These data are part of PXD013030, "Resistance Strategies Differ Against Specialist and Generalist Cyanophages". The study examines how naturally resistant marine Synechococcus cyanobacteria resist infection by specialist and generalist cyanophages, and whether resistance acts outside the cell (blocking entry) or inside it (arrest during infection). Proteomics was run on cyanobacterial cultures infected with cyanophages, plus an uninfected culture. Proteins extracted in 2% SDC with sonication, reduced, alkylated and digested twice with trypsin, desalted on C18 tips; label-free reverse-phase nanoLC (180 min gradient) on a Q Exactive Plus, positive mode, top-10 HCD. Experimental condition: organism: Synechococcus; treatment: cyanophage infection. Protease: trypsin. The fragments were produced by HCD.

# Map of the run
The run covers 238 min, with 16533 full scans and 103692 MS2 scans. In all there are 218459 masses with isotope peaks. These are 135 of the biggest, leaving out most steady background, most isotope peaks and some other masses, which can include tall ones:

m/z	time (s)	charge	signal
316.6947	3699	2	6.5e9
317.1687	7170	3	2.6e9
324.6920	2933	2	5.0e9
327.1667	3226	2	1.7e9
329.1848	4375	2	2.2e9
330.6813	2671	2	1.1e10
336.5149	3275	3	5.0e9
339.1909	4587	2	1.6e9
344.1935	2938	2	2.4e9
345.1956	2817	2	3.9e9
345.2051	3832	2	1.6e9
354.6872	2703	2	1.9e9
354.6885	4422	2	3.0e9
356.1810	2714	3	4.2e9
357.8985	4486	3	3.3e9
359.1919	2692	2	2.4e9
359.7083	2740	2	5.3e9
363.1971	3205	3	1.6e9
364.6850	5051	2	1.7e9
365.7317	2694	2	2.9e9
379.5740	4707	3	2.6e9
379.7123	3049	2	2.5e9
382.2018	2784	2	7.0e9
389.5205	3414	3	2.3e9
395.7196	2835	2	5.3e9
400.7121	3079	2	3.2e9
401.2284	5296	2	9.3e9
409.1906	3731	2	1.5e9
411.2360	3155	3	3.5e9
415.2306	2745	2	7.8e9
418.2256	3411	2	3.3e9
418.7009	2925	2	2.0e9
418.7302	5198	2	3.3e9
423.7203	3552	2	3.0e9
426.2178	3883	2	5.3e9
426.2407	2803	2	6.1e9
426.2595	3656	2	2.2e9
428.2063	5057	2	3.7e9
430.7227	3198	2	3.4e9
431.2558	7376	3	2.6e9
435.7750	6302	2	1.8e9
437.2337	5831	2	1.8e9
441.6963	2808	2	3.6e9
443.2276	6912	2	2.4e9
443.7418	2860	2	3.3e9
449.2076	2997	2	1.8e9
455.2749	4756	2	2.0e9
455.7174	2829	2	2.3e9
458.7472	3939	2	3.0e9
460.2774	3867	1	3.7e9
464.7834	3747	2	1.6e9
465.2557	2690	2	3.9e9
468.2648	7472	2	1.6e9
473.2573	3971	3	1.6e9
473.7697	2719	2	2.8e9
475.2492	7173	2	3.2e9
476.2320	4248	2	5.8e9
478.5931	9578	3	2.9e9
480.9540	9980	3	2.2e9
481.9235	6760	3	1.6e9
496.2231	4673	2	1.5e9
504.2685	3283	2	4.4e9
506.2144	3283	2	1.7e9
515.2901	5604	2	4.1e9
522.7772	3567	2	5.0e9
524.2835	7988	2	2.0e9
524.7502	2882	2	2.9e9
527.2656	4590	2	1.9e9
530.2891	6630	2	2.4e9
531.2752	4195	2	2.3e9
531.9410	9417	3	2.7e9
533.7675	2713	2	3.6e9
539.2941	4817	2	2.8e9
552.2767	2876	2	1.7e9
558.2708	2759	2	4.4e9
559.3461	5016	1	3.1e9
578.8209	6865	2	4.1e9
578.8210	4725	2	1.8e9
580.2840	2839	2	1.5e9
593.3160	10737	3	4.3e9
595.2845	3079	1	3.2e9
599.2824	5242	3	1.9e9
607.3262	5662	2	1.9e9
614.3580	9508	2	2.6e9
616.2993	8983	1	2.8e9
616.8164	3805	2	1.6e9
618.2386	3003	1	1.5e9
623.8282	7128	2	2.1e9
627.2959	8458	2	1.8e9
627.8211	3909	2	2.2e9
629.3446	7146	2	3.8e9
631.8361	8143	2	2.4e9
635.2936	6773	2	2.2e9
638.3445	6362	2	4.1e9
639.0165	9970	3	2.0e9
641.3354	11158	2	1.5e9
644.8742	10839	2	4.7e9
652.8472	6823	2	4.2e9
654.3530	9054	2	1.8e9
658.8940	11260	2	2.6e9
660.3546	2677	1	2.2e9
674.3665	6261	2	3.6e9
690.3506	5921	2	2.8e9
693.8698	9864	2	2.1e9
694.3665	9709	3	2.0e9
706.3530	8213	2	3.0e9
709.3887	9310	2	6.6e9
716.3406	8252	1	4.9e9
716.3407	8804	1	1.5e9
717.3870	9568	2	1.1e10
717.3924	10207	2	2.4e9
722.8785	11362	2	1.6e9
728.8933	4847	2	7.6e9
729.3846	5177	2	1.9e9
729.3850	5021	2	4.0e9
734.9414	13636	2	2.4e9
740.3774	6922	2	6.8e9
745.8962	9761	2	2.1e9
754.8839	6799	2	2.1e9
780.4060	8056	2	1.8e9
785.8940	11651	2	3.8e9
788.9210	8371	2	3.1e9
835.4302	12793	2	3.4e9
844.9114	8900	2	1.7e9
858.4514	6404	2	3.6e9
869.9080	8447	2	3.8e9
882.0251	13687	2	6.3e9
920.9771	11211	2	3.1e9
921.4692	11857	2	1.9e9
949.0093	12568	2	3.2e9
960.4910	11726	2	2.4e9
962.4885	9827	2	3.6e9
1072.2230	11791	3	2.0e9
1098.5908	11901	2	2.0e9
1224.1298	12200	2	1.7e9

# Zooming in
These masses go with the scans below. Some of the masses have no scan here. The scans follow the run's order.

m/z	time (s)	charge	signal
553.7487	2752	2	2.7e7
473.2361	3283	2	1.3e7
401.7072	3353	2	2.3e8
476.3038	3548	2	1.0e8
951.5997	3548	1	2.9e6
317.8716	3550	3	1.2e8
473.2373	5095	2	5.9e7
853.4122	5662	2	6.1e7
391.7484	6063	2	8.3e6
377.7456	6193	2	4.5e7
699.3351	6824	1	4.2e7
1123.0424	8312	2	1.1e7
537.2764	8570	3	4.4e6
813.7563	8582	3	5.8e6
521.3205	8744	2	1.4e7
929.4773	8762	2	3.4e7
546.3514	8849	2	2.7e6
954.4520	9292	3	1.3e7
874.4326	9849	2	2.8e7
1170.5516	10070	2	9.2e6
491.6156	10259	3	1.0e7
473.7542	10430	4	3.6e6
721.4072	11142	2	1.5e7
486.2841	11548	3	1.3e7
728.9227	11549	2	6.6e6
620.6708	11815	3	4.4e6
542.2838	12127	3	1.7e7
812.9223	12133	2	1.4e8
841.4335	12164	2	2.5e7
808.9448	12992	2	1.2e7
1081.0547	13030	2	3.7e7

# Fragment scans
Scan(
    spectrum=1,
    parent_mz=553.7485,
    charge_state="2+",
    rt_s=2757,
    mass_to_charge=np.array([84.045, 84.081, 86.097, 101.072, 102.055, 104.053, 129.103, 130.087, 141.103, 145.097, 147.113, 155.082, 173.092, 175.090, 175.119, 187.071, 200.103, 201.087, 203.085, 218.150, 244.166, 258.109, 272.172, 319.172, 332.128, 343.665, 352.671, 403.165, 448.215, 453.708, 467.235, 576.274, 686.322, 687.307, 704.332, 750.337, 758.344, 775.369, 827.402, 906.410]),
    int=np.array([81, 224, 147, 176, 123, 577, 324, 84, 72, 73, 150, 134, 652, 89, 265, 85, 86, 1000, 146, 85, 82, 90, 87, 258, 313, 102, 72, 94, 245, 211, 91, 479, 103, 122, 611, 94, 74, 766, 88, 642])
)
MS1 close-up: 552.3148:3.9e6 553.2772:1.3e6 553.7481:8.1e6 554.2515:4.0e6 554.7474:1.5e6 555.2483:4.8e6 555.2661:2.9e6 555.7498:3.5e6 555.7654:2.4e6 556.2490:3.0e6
Best match: AEMAQQEGSR - firm
What each peak is: 84.045 is imm. E-18; 101.072 is imm. Q; 102.055 is imm. E; 104.053 is imm. M; 173.092 is a(2); 175.090 is internal MA-28; 175.119 is y(1); 187.071 is internal EG; 200.103 is internal AQ; 201.087 is b(2); 203.085 is internal MA; 258.109 is internal QE; 319.172 is y(3); 332.128 is b(3); 343.665 is y(6)-18^2+; 352.671 is y(6)^2+; 403.165 is b(4); 448.215 is y(4); 453.708 is y(8)^2+; 576.274 is y(5); 686.322 is y(6)-18; 687.307 is y(6)-17; 704.332 is y(6); 758.344 is y(7)-17; 775.369 is y(7); 906.410 is y(8)

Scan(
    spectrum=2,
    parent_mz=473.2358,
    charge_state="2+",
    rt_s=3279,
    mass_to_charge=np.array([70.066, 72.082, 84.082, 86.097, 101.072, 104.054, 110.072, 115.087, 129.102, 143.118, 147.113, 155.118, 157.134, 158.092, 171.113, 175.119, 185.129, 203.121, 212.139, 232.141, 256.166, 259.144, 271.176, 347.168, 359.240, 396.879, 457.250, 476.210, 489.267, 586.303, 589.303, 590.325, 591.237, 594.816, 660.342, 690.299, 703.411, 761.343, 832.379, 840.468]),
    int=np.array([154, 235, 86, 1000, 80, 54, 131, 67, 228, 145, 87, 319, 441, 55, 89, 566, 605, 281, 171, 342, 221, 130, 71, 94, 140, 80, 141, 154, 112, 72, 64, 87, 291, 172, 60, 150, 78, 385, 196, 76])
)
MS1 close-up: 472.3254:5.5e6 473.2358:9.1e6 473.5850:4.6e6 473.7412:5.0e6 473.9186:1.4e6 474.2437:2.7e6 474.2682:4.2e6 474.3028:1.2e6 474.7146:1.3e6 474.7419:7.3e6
Best match: IAAVDEN[+0.9840]GR - firm
What each peak is: 72.082 is imm. V; 86.097 is imm. L/I; 143.118 is internal AV-28; 157.134 is a(2); 158.092 is y(1)-17; 171.113 is internal AV; 175.119 is y(1); 185.129 is b(2); 232.141 is y(2); 256.166 is b(3); 347.168 is y(3); 476.210 is y(4); 591.237 is y(5); 690.299 is y(6); 761.343 is y(7); 832.379 is y(8)

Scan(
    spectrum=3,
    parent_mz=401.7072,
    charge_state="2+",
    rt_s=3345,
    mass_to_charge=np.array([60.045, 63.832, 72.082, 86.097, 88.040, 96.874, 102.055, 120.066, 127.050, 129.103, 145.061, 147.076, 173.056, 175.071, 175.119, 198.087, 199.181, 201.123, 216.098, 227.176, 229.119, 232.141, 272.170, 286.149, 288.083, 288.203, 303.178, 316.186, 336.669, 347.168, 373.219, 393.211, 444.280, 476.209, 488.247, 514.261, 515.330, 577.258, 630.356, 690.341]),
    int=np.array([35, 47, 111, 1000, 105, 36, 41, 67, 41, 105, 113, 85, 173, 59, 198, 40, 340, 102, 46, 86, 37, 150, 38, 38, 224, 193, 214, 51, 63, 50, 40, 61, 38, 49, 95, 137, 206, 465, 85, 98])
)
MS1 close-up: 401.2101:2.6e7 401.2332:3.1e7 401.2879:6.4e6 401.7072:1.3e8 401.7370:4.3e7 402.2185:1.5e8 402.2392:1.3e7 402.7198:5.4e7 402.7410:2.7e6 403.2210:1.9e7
Best match: DGDLVQR - good
What each peak is: 72.082 is imm. V; 86.097 is imm. L/I; 88.040 is a(1); 145.061 is a(2); 173.056 is b(2); 175.119 is y(1); 201.123 is internal DL-28; 229.119 is internal DL; 286.149 is y(2)-17; 288.083 is b(3); 303.178 is y(2); 515.330 is y(4); 630.356 is y(5)

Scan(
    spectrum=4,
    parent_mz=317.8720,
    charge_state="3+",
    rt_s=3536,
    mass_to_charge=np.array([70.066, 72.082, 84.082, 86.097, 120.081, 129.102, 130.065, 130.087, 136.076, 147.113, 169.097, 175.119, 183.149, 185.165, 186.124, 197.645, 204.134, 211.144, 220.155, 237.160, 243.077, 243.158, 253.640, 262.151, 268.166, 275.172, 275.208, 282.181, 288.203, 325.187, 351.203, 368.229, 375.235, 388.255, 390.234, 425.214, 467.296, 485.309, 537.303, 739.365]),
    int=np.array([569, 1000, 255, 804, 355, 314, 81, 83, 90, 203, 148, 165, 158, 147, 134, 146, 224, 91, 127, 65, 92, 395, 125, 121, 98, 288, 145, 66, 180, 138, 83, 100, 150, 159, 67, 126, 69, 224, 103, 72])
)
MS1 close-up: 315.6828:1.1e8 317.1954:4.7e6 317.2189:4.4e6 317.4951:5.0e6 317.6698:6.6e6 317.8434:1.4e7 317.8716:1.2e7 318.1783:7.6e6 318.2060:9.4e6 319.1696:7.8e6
Best match: AKPAVPLAGK - firm
What each peak is: 70.066 is imm. P; 72.082 is imm. V; 84.082 is imm. K-17; 86.097 is imm. L/I; 129.102 is y(1)-18; 130.087 is y(1)-17; 147.113 is y(1); 169.097 is internal PA; 183.149 is internal PL-28; 186.124 is y(2)-18; 204.134 is y(2); 211.144 is internal PL; 243.158 is y(5)^2+; 268.166 is internal PAV; 275.172 is y(3); 282.181 is internal PLA; 351.203 is b(4)-17; 368.229 is b(4); 388.255 is y(4); 467.296 is b(5); 485.309 is y(5)

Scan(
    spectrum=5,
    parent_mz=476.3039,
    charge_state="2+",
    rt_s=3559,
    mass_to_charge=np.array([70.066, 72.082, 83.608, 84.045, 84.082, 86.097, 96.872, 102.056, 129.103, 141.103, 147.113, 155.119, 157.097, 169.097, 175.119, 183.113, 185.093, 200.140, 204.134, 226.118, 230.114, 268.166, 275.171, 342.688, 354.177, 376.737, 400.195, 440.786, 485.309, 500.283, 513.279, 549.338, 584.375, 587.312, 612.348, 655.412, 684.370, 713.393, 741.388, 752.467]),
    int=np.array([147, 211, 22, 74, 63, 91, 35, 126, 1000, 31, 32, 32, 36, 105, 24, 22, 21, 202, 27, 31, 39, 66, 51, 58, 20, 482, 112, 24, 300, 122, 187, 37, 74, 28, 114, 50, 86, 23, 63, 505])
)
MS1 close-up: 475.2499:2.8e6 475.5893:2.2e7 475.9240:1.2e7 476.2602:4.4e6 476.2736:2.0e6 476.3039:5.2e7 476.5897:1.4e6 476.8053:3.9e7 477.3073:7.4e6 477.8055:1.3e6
The same neutral mass as scan 4, in a different charge state and at about the same time. Recurring here: that scan's y(1), y(2), y(3) and y(5).
Best match: AKPAVPLAGK - firm
What each peak is: 70.066 is imm. P; 72.082 is imm. V; 84.082 is imm. K-17; 86.097 is imm. L/I; 129.103 is y(1)-18; 141.103 is internal PA-28; 147.113 is y(1); 169.097 is internal PA; 183.113 is b(2)-17; 200.140 is b(2); 204.134 is y(2); 268.166 is internal PAV; 275.171 is y(3); 376.737 is y(8)^2+; 440.786 is y(9)^2+; 485.309 is y(5); 549.338 is internal PAVPLA; 584.375 is y(6); 655.412 is y(7); 752.467 is y(8)
Likely co-fragmented peptide: RQDLVEPSPQQK [z=3] - 400.195 is b(3); 500.283 is y(4); 513.279 is b(4); 587.312 is y(5); 612.348 is b(5); 684.370 is y(6); 741.388 is b(6)

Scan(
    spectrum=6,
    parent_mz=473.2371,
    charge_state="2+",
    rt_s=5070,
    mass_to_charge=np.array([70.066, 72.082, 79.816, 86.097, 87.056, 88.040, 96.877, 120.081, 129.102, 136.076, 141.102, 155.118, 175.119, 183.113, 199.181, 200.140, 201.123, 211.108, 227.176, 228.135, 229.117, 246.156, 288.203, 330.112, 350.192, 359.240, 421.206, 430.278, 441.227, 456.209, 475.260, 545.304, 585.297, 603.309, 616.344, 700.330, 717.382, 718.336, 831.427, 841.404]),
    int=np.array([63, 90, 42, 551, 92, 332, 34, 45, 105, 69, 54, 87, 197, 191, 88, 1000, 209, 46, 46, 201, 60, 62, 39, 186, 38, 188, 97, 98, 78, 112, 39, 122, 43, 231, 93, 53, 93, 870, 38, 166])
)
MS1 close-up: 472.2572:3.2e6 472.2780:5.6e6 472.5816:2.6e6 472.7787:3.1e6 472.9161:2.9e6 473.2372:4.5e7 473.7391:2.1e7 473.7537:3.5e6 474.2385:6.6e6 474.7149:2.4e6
Best match: NLDEDALR - firm
What each peak is: 86.097 is imm. L/I; 87.056 is a(1); 88.040 is imm. D; 175.119 is y(1); 200.140 is a(2); 201.123 is internal LD-28; 211.108 is b(2)-17; 228.135 is b(2); 229.117 is internal LD; 288.203 is y(2); 359.240 is y(3); 585.297 is y(5)-18; 603.309 is y(5); 700.330 is y(6)-18; 718.336 is y(6); 831.427 is y(7)

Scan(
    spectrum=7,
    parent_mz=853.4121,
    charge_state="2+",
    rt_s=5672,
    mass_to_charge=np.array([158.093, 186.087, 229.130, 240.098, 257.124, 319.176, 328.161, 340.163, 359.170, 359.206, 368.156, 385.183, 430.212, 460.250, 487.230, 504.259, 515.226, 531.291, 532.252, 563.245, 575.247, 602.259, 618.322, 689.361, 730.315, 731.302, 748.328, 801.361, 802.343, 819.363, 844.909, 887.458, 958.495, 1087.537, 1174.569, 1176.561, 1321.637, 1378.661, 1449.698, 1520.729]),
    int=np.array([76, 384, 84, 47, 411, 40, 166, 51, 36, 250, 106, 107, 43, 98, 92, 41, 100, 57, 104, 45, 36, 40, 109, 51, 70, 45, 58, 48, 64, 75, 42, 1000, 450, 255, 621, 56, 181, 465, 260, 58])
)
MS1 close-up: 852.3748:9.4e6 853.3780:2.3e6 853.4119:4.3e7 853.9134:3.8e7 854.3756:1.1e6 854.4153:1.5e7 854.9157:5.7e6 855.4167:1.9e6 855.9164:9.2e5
Best match: NAAAGFSEAPTASATPSR - firm
What each peak is: 158.093 is a(2); 186.087 is b(2); 229.130 is a(3); 240.098 is b(3)-17; 257.124 is b(3); 328.161 is b(4); 359.206 is y(3); 368.156 is b(5)-17; 385.183 is b(5); 460.250 is y(4); 504.259 is a(6); 515.226 is b(6)-17; 531.291 is y(5); 532.252 is b(6); 602.259 is b(7)-17; 618.322 is y(6); 689.361 is y(7); 730.315 is b(8)-18; 731.302 is b(8)-17; 748.328 is b(8); 802.343 is b(9)-17; 819.363 is b(9); 887.458 is y(9); 958.495 is y(10); 1087.537 is y(11); 1174.569 is y(12); 1321.637 is y(13); 1378.661 is y(14); 1449.698 is y(15); 1520.729 is y(16)

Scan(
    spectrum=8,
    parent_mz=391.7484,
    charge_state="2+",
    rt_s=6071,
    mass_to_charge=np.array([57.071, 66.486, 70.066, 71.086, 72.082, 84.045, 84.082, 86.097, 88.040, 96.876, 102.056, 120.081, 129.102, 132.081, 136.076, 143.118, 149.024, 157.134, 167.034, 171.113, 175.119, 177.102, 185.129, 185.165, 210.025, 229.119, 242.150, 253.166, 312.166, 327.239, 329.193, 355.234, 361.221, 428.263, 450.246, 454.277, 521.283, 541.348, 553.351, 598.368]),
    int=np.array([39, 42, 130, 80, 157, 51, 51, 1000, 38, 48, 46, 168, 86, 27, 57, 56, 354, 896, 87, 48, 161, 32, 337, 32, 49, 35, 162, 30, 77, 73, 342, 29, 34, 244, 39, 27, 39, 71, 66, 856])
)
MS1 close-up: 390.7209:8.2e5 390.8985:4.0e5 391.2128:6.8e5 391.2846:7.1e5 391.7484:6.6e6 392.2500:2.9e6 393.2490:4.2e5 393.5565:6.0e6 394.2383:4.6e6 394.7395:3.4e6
Best match: ALGLVPGR - firm
What each peak is: 70.066 is imm. P; 72.082 is imm. V; 86.097 is imm. L/I; 143.118 is internal LG-28; 157.134 is a(2); 171.113 is internal LG; 175.119 is y(1); 185.129 is b(2); 242.150 is b(3); 312.166 is y(3)-17; 327.239 is a(4); 329.193 is y(3); 355.234 is b(4); 428.263 is y(4); 541.348 is y(5); 598.368 is y(6)

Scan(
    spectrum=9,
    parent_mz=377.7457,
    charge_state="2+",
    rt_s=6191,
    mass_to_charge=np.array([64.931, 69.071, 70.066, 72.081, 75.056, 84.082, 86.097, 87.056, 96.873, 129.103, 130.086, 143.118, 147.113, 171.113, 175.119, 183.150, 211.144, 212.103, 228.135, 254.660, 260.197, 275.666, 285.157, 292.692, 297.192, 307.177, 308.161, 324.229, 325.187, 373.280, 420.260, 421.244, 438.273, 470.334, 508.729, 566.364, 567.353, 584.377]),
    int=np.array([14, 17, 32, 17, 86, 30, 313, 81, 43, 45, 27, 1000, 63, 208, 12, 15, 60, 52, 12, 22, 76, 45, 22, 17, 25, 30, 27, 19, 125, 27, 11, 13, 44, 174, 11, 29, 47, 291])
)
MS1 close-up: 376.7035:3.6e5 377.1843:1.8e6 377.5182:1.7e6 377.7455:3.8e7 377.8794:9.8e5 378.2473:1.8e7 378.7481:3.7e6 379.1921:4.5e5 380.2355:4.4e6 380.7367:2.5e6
Best match: GINPLIK - firm
What each peak is: 70.066 is imm. P; 84.082 is imm. K-17; 86.097 is imm. L/I; 87.056 is imm. N; 129.103 is y(1)-18; 130.086 is y(1)-17; 143.118 is a(2); 147.113 is y(1); 171.113 is b(2); 183.150 is internal PL-28; 211.144 is internal PL; 212.103 is internal NP; 228.135 is internal IN; 260.197 is y(2); 285.157 is b(3); 292.692 is y(5)^2+; 324.229 is internal PLI; 325.187 is internal INP; 373.280 is y(3); 438.273 is internal INPL; 470.334 is y(4); 567.353 is y(5)-17; 584.377 is y(5)

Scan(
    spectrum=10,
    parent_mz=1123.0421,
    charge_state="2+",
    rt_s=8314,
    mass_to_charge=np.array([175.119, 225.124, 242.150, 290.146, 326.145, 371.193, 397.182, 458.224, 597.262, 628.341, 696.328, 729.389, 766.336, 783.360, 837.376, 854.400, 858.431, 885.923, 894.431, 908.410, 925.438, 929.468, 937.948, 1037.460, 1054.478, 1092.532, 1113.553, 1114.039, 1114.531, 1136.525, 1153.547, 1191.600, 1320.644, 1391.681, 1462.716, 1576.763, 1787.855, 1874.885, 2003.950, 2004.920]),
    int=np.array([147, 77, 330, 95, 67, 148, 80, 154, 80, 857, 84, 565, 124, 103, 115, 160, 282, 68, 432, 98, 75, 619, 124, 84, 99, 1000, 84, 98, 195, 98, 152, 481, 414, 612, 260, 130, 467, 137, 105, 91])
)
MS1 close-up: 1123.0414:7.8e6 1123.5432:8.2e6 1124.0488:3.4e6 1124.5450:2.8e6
Best match: LQESPNNAAEVYAETPQLDR - firm
What each peak is: 175.119 is y(1); 225.124 is b(2)-17; 242.150 is b(2); 290.146 is y(2); 326.145 is internal PNN; 371.193 is b(3); 397.182 is internal PNNA; 458.224 is b(4); 597.262 is internal PNNAAE; 628.341 is y(5); 729.389 is y(6); 766.336 is b(7)-17; 783.360 is b(7); 837.376 is b(8)-17; 854.400 is b(8); 858.431 is y(7); 885.923 is y(16)-17^2+; 894.431 is y(16)^2+; 908.410 is b(9)-17; 925.438 is b(9); 929.468 is y(8); 937.948 is y(17)^2+; 1037.460 is b(10)-17; 1054.478 is b(10); 1092.532 is y(9); 1114.039 is parent-18^2+; 1114.531 is parent-17^2+; 1136.525 is b(11)-17; 1153.547 is b(11); 1191.600 is y(10); 1320.644 is y(11); 1391.681 is y(12); 1462.716 is y(13); 1576.763 is y(14); 1787.855 is y(16); 1874.885 is y(17)

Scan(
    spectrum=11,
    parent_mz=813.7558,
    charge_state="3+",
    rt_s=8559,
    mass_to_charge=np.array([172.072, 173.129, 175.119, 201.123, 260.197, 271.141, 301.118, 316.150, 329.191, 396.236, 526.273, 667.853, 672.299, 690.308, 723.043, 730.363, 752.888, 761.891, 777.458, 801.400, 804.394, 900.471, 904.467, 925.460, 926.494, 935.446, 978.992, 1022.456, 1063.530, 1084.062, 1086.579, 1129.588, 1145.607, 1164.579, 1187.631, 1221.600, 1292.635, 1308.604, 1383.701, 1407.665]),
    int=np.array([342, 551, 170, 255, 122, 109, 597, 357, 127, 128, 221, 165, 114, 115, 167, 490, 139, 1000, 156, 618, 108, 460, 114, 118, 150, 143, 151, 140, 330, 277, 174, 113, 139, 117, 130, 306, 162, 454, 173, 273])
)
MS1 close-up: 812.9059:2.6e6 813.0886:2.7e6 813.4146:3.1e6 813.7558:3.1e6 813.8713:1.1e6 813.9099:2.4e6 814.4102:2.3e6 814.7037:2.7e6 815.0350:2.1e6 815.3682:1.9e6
Best match: GNVPLSTSLGQPELEGEEKPDLK picked at isotope +2 - good
What each peak is: 172.072 is b(2); 260.197 is y(2); 271.141 is b(3); 723.043 is y(20)^3+; 926.494 is b(10); 978.992 is y(18)^2+; 1084.062 is y(20)^2+; 1383.701 is y(12)

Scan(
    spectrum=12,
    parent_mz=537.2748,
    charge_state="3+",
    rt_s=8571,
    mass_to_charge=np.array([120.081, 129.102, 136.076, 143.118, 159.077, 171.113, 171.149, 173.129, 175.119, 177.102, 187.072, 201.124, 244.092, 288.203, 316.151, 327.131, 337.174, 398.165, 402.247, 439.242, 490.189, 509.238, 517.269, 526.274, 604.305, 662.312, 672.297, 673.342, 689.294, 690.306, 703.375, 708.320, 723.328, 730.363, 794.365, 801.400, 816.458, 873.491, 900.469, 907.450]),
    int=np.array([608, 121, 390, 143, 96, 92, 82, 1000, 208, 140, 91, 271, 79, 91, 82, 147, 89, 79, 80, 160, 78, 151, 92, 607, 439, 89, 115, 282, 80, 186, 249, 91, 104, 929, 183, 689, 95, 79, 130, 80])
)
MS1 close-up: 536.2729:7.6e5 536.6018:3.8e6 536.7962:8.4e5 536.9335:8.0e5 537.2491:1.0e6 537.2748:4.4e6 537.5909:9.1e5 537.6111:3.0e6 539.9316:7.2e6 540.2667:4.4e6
Best match: DPNAPEVALVSDQVR - good
What each peak is: 175.119 is y(1); 327.131 is b(3); 398.165 is b(4); 402.247 is y(3); 517.269 is y(4); 604.305 is y(5); 703.375 is y(6); 723.328 is b(7); 794.365 is b(8); 816.458 is y(7); 907.450 is b(9)

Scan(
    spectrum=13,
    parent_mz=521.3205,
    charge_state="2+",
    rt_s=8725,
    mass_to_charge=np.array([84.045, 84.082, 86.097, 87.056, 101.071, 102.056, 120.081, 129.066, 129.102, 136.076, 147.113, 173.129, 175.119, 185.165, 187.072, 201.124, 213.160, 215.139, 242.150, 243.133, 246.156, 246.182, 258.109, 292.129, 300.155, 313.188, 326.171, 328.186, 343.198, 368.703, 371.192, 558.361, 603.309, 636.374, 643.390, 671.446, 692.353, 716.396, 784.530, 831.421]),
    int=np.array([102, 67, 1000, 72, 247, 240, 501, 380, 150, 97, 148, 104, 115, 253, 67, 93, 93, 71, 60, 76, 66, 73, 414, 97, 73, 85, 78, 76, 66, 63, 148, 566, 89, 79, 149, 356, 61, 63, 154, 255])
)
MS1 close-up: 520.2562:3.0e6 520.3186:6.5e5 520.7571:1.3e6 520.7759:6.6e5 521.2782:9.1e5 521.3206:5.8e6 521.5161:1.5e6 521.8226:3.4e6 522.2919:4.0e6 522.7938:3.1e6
Best match: GAELLGAALVK - firm
What each peak is: 84.045 is imm. E-18; 84.082 is imm. K-17; 86.097 is imm. L/I; 101.071 is a(2); 102.056 is imm. E; 129.066 is b(2); 129.102 is y(1)-18; 147.113 is y(1); 215.139 is internal EL-28; 242.150 is internal LGA; 243.133 is internal EL; 246.182 is y(2); 258.109 is b(3); 313.188 is internal LGAA; 343.198 is a(4); 371.192 is b(4); 558.361 is y(6); 671.446 is y(7); 784.530 is y(8)
Likely co-fragmented peptide: VIDLLDEAR [z=2] - 175.119 is y(1); 213.160 is b(2); 246.156 is y(2); 328.186 is b(3); 603.309 is y(5); 716.396 is y(6); 831.421 is y(7)

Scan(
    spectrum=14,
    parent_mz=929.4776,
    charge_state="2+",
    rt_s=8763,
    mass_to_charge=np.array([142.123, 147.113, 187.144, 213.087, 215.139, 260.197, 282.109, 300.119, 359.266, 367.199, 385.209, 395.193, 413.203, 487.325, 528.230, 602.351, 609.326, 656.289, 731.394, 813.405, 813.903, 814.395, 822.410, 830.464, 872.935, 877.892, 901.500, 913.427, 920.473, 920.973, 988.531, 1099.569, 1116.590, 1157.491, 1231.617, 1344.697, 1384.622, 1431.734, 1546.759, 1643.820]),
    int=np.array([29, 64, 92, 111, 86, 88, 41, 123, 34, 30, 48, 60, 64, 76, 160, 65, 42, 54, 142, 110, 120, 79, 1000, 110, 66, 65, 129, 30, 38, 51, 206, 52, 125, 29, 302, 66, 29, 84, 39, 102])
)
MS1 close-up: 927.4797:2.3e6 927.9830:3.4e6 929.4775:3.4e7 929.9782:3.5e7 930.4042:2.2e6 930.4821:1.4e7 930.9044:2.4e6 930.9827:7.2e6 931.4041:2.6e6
Best match: LTPDSIDQSAVEDQVIK - firm
What each peak is: 147.113 is y(1); 187.144 is a(2); 213.087 is internal PD; 215.139 is b(2); 260.197 is y(2); 282.109 is internal PDS-18; 300.119 is internal PDS; 359.266 is y(3); 413.203 is internal PDSI; 487.325 is y(4); 528.230 is internal PDSID; 602.351 is y(5); 609.326 is b(6)-18; 656.289 is internal PDSIDQ; 731.394 is y(6); 813.405 is y(15)-18^2+; 813.903 is y(15)-17^2+; 822.410 is y(15)^2+; 830.464 is y(7); 872.935 is y(16)^2+; 901.500 is y(8); 920.473 is parent-18^2+; 920.973 is parent-18^2+ 13C; 988.531 is y(9); 1099.569 is y(10)-17; 1116.590 is y(10); 1231.617 is y(11); 1344.697 is y(12); 1431.734 is y(13); 1546.759 is y(14); 1643.820 is y(15)

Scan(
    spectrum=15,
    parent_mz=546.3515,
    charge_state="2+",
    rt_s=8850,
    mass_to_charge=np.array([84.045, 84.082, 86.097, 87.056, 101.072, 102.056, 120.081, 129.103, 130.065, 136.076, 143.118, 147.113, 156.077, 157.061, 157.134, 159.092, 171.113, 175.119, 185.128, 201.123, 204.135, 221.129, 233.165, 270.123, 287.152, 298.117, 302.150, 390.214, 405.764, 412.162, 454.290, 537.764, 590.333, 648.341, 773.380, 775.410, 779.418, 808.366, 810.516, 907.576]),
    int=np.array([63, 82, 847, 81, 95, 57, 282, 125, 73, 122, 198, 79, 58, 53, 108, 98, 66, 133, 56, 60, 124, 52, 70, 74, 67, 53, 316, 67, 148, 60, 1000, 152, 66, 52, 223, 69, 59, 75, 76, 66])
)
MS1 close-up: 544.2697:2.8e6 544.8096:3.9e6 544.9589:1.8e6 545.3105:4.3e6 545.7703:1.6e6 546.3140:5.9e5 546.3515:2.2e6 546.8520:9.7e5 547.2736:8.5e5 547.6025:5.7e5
Best match: AIPPALVIAAR - good
What each peak is: 86.097 is imm. L/I; 157.134 is a(2); 175.119 is y(1); 185.128 is b(2); 405.764 is y(8)^2+; 454.290 is y(9)^2+; 810.516 is y(8); 907.576 is y(9)

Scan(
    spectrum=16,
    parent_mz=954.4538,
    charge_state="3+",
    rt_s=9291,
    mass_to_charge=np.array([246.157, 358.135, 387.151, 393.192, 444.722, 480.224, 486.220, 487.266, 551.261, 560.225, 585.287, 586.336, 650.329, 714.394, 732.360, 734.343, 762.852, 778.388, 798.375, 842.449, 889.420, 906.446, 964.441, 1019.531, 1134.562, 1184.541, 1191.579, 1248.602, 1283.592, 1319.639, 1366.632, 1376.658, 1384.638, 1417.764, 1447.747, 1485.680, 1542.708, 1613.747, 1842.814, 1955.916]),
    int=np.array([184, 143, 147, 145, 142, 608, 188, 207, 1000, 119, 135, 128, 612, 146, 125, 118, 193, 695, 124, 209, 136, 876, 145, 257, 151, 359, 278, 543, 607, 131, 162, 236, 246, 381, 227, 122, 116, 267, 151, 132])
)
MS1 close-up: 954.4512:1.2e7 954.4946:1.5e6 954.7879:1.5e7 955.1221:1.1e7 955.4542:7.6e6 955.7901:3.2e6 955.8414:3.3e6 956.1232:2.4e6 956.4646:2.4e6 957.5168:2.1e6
Best match: AAEDVVFGHEEVTTGAGGDIQQVASM[+15.9949]AR - firm
What each peak is: 246.157 is y(2); 387.151 is b(4); 393.192 is y(3); 444.722 is y(8)-18^2+; 480.224 is y(4); 486.220 is b(5); 487.266 is y(5)-64; 551.261 is y(5); 585.287 is b(6); 650.329 is y(6); 714.394 is y(7)-64; 732.360 is b(7); 734.343 is b(14)-18^2+; 762.852 is b(15)-18^2+; 778.388 is y(7); 798.375 is b(16)-18^2+; 842.449 is y(8)-64; 889.420 is y(8)-17; 906.446 is y(8); 1019.531 is y(9); 1134.562 is y(10); 1191.579 is y(11); 1248.602 is y(12); 1283.592 is b(12); 1319.639 is y(13); 1366.632 is b(13)-18; 1376.658 is y(14); 1384.638 is b(13); 1485.680 is b(14); 1542.708 is b(15); 1613.747 is b(16); 1842.814 is b(19); 1955.916 is b(20)

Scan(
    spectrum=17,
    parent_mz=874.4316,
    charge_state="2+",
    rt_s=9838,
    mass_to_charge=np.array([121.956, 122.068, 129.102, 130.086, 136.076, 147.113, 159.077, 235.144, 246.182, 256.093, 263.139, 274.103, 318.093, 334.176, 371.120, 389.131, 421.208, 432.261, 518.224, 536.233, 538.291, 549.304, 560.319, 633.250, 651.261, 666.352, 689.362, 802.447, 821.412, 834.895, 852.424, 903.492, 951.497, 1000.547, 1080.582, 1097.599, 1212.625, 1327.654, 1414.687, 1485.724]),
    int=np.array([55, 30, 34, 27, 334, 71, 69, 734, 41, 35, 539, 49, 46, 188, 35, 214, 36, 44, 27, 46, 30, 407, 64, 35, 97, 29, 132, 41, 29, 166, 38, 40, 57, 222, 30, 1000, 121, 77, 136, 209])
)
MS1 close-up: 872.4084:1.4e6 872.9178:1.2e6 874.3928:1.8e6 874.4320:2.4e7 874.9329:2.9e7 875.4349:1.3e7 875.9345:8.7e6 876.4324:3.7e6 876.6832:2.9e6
Best match: YVASDDPPTIEQWVK - firm
What each peak is: 129.102 is y(1)-18; 130.086 is y(1)-17; 136.076 is imm. Y; 147.113 is y(1); 159.077 is internal AS; 235.144 is a(2); 246.182 is y(2); 256.093 is internal ASD-18; 263.139 is b(2); 274.103 is internal ASD; 318.093 is internal SDD; 334.176 is b(3); 389.131 is internal ASDD; 421.208 is b(4); 432.261 is y(3); 518.224 is b(5)-18; 536.233 is b(5); 538.291 is internal PPTIE; 549.304 is y(9)^2+; 560.319 is y(4); 633.250 is b(6)-18; 651.261 is b(6); 689.362 is y(5); 802.447 is y(6); 903.492 is y(7); 1000.547 is y(8); 1080.582 is y(9)-17; 1097.599 is y(9); 1212.625 is y(10); 1327.654 is y(11); 1414.687 is y(12); 1485.724 is y(13)

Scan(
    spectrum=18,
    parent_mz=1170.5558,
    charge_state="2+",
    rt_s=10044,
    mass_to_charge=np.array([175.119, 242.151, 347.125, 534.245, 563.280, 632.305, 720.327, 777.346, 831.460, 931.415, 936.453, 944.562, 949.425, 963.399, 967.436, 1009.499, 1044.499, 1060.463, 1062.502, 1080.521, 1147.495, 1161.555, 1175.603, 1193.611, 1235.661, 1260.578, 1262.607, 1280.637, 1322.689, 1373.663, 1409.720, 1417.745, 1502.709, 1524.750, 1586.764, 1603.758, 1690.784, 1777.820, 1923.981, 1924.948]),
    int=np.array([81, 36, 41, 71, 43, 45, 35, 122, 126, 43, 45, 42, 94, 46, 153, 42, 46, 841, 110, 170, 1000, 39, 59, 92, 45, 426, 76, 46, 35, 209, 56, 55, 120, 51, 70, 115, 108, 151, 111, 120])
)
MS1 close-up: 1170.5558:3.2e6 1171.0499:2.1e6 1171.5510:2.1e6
Best match: IASSGFSSTEIISPGEGWC[+57.0215]AQR - firm
What each peak is: 175.119 is y(1); 534.245 is y(4); 563.280 is b(6); 632.305 is b(7)-18; 720.327 is y(5); 777.346 is y(6); 949.425 is b(10)-18; 967.436 is b(10); 1060.463 is y(9); 1062.502 is b(11)-18; 1080.521 is b(11); 1147.495 is y(10); 1161.555 is parent-18^2+; 1175.603 is b(12)-18; 1193.611 is b(12); 1260.578 is y(11); 1280.637 is b(13); 1373.663 is y(12); 1502.709 is y(13); 1603.758 is y(14); 1690.784 is y(15); 1777.820 is y(16)

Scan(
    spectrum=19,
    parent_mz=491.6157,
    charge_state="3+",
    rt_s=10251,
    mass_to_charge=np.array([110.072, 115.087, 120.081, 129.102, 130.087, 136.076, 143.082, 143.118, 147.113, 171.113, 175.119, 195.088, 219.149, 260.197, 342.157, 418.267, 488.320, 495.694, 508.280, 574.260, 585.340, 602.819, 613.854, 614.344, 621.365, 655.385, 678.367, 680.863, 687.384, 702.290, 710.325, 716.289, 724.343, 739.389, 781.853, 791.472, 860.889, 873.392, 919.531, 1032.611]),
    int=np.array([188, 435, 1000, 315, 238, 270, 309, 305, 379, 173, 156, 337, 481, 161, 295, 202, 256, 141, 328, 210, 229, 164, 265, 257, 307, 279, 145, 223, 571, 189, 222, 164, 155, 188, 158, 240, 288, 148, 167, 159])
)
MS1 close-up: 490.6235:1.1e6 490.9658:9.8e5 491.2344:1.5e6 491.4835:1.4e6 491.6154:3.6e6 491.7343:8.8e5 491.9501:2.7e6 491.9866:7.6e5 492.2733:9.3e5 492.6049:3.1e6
Best match: VFGHLQGLLTM[+15.9949]IK - firm
What each peak is: 110.072 is imm. H; 120.081 is imm. F; 129.102 is y(1)-18; 130.087 is y(1)-17; 143.118 is internal GL-28; 147.113 is y(1); 171.113 is internal GL; 195.088 is internal GH; 219.149 is a(2); 260.197 is y(2); 342.157 is internal FGH; 508.280 is y(4); 585.340 is y(10)^2+; 613.854 is y(11)^2+; 621.365 is y(5); 655.385 is y(12)-64^2+; 687.384 is y(12)^2+; 739.389 is b(7); 791.472 is y(7); 919.531 is y(8); 1032.611 is y(9)

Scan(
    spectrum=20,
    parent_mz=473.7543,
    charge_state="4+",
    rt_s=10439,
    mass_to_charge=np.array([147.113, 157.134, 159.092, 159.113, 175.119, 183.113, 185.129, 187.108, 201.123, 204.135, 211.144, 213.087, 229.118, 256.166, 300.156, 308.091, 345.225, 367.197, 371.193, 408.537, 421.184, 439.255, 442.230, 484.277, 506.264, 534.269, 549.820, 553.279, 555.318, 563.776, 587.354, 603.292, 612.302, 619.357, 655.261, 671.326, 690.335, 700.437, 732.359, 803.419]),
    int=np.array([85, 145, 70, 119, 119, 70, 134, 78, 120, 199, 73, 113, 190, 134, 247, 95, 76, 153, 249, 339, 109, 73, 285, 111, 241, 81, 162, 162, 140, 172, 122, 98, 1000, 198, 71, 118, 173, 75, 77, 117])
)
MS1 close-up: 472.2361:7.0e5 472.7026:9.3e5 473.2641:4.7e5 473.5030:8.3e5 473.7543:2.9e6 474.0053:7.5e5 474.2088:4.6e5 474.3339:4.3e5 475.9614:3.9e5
Best match: none found

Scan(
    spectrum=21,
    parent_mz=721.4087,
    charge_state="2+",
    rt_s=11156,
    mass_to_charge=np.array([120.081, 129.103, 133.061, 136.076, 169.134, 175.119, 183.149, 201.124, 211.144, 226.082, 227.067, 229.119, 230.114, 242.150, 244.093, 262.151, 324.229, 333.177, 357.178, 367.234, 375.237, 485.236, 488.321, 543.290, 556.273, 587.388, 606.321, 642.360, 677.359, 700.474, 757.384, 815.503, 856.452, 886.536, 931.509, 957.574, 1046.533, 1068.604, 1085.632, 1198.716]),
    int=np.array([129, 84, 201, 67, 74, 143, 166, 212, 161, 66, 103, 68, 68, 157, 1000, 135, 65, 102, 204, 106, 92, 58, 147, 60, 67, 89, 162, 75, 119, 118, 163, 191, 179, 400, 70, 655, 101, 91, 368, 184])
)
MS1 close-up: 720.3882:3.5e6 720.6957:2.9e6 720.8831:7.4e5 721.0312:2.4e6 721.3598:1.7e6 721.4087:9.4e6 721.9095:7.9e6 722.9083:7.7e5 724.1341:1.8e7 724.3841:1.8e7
Best match: DQLQAADLVLLSR - firm
What each peak is: 175.119 is y(1); 201.124 is internal LS; 226.082 is b(2)-18; 227.067 is b(2)-17; 229.119 is internal DL; 242.150 is internal QL; 244.093 is b(2); 262.151 is y(2); 357.178 is b(3); 375.237 is y(3); 485.236 is b(4); 488.321 is y(4); 556.273 is b(5); 587.388 is y(5); 700.474 is y(6); 815.503 is y(7); 886.536 is y(8); 957.574 is y(9); 1068.604 is y(10)-17; 1085.632 is y(10); 1198.716 is y(11)

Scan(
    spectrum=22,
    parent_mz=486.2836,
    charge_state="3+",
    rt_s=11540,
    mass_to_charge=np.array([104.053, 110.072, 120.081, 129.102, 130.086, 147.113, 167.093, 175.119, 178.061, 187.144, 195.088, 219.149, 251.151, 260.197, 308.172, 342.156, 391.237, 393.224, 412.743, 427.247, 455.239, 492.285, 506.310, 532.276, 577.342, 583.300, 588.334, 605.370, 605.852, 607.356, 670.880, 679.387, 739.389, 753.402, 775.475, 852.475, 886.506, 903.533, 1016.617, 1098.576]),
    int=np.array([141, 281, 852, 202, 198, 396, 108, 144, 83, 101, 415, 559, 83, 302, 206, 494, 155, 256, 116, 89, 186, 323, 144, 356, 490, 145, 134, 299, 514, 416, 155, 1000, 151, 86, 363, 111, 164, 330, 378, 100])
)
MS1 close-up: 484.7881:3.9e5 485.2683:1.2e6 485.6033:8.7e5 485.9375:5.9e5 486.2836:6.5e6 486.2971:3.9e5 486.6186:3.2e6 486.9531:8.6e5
Against scan 19, this peptide measures about 16.00 Da lighter. Shared peaks include scan 19's b(7), y(1) and y(2). Shifted by that mass: that scan's y(4) to 492.285, y(5) to 605.370, y(7) to 775.475, y(8) to 903.533, y(9) to 1016.617.
Best match: VFGHLQGLLTMIK - firm
What each peak is: 104.053 is imm. M; 110.072 is imm. H; 120.081 is imm. F; 129.102 is y(1)-18; 130.086 is y(1)-17; 147.113 is y(1); 167.093 is internal GH-28; 195.088 is internal GH; 219.149 is a(2); 251.151 is internal HL; 260.197 is y(2); 308.172 is internal GHL; 342.156 is internal FGH; 391.237 is y(3); 455.239 is internal FGHL; 492.285 is y(4); 577.342 is y(10)^2+; 605.370 is y(5); 605.852 is y(11)^2+; 670.880 is y(12)-17^2+; 679.387 is y(12)^2+; 739.389 is b(7); 775.475 is y(7); 852.475 is b(8); 886.506 is y(8)-17; 903.533 is y(8); 1016.617 is y(9)

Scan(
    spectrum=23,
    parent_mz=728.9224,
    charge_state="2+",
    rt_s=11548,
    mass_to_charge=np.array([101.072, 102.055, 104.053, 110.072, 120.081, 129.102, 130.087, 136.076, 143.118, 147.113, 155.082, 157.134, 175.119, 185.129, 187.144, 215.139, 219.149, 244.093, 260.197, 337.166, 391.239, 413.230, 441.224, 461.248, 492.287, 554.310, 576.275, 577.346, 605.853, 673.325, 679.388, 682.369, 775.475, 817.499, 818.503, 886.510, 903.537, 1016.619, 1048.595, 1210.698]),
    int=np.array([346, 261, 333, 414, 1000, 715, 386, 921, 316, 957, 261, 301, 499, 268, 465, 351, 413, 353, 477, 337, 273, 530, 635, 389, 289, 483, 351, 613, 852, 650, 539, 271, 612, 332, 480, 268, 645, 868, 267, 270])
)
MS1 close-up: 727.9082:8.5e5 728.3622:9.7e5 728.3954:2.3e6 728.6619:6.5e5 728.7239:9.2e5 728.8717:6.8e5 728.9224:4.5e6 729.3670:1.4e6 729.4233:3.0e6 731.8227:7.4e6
The same neutral mass as scan 22, at another charge and at about the same time. The peaks in common include that scan's y(3), y(4), y(7), y(8), y(9), y(10)^2+, y(11)^2+ and y(12)^2+.
Best match: VFGHLQGLLTMIK - firm
What each peak is: 101.072 is imm. Q; 104.053 is imm. M; 110.072 is imm. H; 120.081 is imm. F; 129.102 is y(1)-18; 130.087 is y(1)-17; 147.113 is y(1); 187.144 is internal LT-28; 215.139 is internal LT; 219.149 is a(2); 260.197 is y(2); 391.239 is y(3); 413.230 is a(4); 441.224 is b(4); 492.287 is y(4); 554.310 is b(5); 577.346 is y(10)^2+; 605.853 is y(11)^2+; 679.388 is y(12)^2+; 682.369 is b(6); 775.475 is y(7); 886.510 is y(8)-17; 903.537 is y(8); 1016.619 is y(9); 1048.595 is b(10)-18; 1210.698 is y(11)

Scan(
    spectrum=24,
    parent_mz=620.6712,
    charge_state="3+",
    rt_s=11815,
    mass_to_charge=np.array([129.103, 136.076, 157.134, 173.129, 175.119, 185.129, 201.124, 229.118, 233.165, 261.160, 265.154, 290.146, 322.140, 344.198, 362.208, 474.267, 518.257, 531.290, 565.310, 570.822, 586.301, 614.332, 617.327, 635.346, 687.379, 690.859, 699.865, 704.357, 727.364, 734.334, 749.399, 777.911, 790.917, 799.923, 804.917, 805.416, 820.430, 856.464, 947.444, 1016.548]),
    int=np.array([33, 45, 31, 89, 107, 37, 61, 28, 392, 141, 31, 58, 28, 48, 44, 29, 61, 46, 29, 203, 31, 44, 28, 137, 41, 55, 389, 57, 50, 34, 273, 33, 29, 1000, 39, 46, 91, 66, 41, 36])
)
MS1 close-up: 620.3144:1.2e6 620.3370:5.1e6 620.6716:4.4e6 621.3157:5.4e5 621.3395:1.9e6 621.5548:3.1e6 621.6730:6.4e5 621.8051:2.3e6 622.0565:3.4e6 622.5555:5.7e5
Best match: FLTVEEPLEEVLRER picked at isotope +1 - firm
What each peak is: 173.129 is internal TV-28; 175.119 is y(1); 201.124 is internal TV; 229.118 is internal VE; 233.165 is a(2); 261.160 is b(2); 344.198 is b(3)-18; 362.208 is b(3); 570.822 is y(9)^2+; 614.332 is parent-18^3+; 635.346 is y(10)^2+; 690.859 is y(11)-18^2+; 699.865 is y(11)^2+; 749.399 is y(12)^2+; 790.917 is y(13)-18^2+; 799.923 is y(13)^2+; 856.464 is y(14)^2+

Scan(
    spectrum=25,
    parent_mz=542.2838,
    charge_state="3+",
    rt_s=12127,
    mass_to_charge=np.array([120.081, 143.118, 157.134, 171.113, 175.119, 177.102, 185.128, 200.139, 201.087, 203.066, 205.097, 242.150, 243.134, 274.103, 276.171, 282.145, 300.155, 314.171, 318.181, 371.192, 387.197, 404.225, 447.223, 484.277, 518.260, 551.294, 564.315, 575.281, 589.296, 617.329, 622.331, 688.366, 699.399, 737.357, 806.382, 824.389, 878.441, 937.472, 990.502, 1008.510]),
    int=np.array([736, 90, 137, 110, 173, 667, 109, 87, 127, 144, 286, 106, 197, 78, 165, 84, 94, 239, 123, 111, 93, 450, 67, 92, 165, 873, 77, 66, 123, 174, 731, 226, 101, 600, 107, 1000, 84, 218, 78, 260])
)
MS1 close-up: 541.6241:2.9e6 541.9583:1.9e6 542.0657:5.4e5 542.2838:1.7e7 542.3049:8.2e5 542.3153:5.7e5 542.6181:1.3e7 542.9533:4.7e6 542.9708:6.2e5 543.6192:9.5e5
Best match: GFIEAVALSDAFQTR - firm
What each peak is: 120.081 is imm. F; 143.118 is internal AV-28; 157.134 is internal AL-28; 171.113 is internal AV; 175.119 is y(1); 177.102 is a(2); 185.128 is internal AL; 201.087 is internal EA; 203.066 is internal SD; 205.097 is b(2); 242.150 is internal AVA; 243.134 is internal IE; 274.103 is internal SDA; 282.145 is internal EAV-18; 300.155 is internal EAV; 314.171 is internal IEA; 318.181 is b(3); 371.192 is internal EAVA; 387.197 is y(3)-17; 404.225 is y(3); 447.223 is b(4); 518.260 is b(5); 551.294 is y(4); 617.329 is b(6); 622.331 is y(5); 688.366 is b(7); 737.357 is y(6); 806.382 is y(7)-18; 824.389 is y(7); 937.472 is y(8); 990.502 is y(9)-18; 1008.510 is y(9)

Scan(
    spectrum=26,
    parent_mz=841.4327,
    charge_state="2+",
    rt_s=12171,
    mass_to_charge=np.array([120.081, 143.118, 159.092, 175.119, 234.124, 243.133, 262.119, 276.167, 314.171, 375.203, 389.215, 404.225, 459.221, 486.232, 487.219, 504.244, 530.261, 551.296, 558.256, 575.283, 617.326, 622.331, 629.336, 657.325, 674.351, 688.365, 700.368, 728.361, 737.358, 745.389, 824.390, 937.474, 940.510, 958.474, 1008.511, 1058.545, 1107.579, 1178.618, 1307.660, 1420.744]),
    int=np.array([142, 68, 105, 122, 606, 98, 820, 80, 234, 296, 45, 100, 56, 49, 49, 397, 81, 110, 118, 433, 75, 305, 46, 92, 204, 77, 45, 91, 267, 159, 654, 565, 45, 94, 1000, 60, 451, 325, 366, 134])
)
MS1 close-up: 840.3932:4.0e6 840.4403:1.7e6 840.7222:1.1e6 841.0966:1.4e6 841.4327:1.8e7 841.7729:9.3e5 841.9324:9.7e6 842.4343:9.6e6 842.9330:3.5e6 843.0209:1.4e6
Relative to scan 25, the neutral mass is about 57.02 Da heavier. Shared peaks include that scan's y(1), y(3), y(4), y(5), y(6), y(7), y(8) and y(9). Moved by the same mass: that scan's b(2) to 262.119, b(3) to 375.203, b(4) to 504.244, b(5) to 575.283, b(6) to 674.351.
Best match: [+57.0215]-GFIEAVALSDAFQTR - tentative
What each peak is: 120.081 is imm. F; 175.119 is y(1); 234.124 is a(2); 243.133 is internal IE; 262.119 is b(2); 276.167 is y(2); 314.171 is internal IEA; 375.203 is b(3); 404.225 is y(3); 486.232 is b(4)-18; 504.244 is b(4); 551.296 is y(4); 575.283 is b(5); 622.331 is y(5); 674.351 is b(6); 737.358 is y(6); 745.389 is b(7); 824.390 is y(7); 937.474 is y(8); 1008.511 is y(9); 1107.579 is y(10); 1178.618 is y(11); 1307.660 is y(12); 1420.744 is y(13)

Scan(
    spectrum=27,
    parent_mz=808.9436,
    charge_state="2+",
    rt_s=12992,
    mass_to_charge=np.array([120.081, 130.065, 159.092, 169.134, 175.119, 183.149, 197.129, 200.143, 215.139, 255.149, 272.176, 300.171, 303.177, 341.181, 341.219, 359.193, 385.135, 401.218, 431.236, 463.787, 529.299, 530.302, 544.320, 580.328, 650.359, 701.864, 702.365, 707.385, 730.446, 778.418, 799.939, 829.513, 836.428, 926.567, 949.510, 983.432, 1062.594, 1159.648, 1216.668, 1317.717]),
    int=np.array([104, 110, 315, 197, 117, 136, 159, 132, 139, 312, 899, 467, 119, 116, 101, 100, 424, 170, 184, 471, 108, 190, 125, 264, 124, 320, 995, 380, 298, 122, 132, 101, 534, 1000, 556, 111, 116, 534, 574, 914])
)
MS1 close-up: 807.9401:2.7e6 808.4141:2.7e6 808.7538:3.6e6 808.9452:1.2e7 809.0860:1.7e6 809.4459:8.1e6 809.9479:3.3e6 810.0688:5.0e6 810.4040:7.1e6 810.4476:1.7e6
Best match: WLTGPILEYIQQR - firm
What each peak is: 159.092 is imm. W; 175.119 is y(1); 197.129 is internal LT-18; 215.139 is internal LT; 272.176 is a(2); 300.171 is b(2); 303.177 is y(2); 401.218 is b(3); 431.236 is y(3); 544.320 is y(4); 580.328 is y(9)^2+; 707.385 is y(5); 799.939 is parent-18^2+; 836.428 is y(6); 949.510 is y(7); 1062.594 is y(8); 1159.648 is y(9); 1216.668 is y(10); 1317.717 is y(11)

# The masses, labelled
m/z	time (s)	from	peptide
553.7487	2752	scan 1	AEMAQQEGSR
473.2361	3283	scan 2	IAAVDEN[+0.9840]GR
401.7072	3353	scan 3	DGDLVQR
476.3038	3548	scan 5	AKPAVPLAGK
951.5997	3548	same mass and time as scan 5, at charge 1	AKPAVPLAGK
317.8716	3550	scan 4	AKPAVPLAGK
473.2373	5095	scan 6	NLDEDALR
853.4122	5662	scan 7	NAAAGFSEAPTASATPSR
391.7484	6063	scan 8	ALGLVPGR
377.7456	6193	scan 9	GINPLIK
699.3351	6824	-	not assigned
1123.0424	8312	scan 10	LQESPNNAAEVYAETPQLDR
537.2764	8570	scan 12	DPNAPEVALVSDQVR
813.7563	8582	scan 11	GNVPLSTSLGQPELEGEEKPDLK picked at isotope +2
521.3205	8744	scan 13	GAELLGAALVK
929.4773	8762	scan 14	LTPDSIDQSAVEDQVIK
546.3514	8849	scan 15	AIPPALVIAAR
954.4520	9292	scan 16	AAEDVVFGHEEVTTGAGGDIQQVASM[+15.9949]AR
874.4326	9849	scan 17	YVASDDPPTIEQWVK
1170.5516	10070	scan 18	IASSGFSSTEIISPGEGWC[+57.0215]AQR
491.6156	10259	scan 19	VFGHLQGLLTM[+15.9949]IK
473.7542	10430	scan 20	not assigned
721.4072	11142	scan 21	DQLQAADLVLLSR
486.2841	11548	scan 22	VFGHLQGLLTMIK
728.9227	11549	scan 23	VFGHLQGLLTMIK
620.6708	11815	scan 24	FLTVEEPLEEVLRER picked at isotope +1
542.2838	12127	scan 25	GFIEAVALSDAFQTR
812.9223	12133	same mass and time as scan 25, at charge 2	GFIEAVALSDAFQTR
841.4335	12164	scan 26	[+57.0215]-GFIEAVALSDAFQTR (uncertain)
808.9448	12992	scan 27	WLTGPILEYIQQR
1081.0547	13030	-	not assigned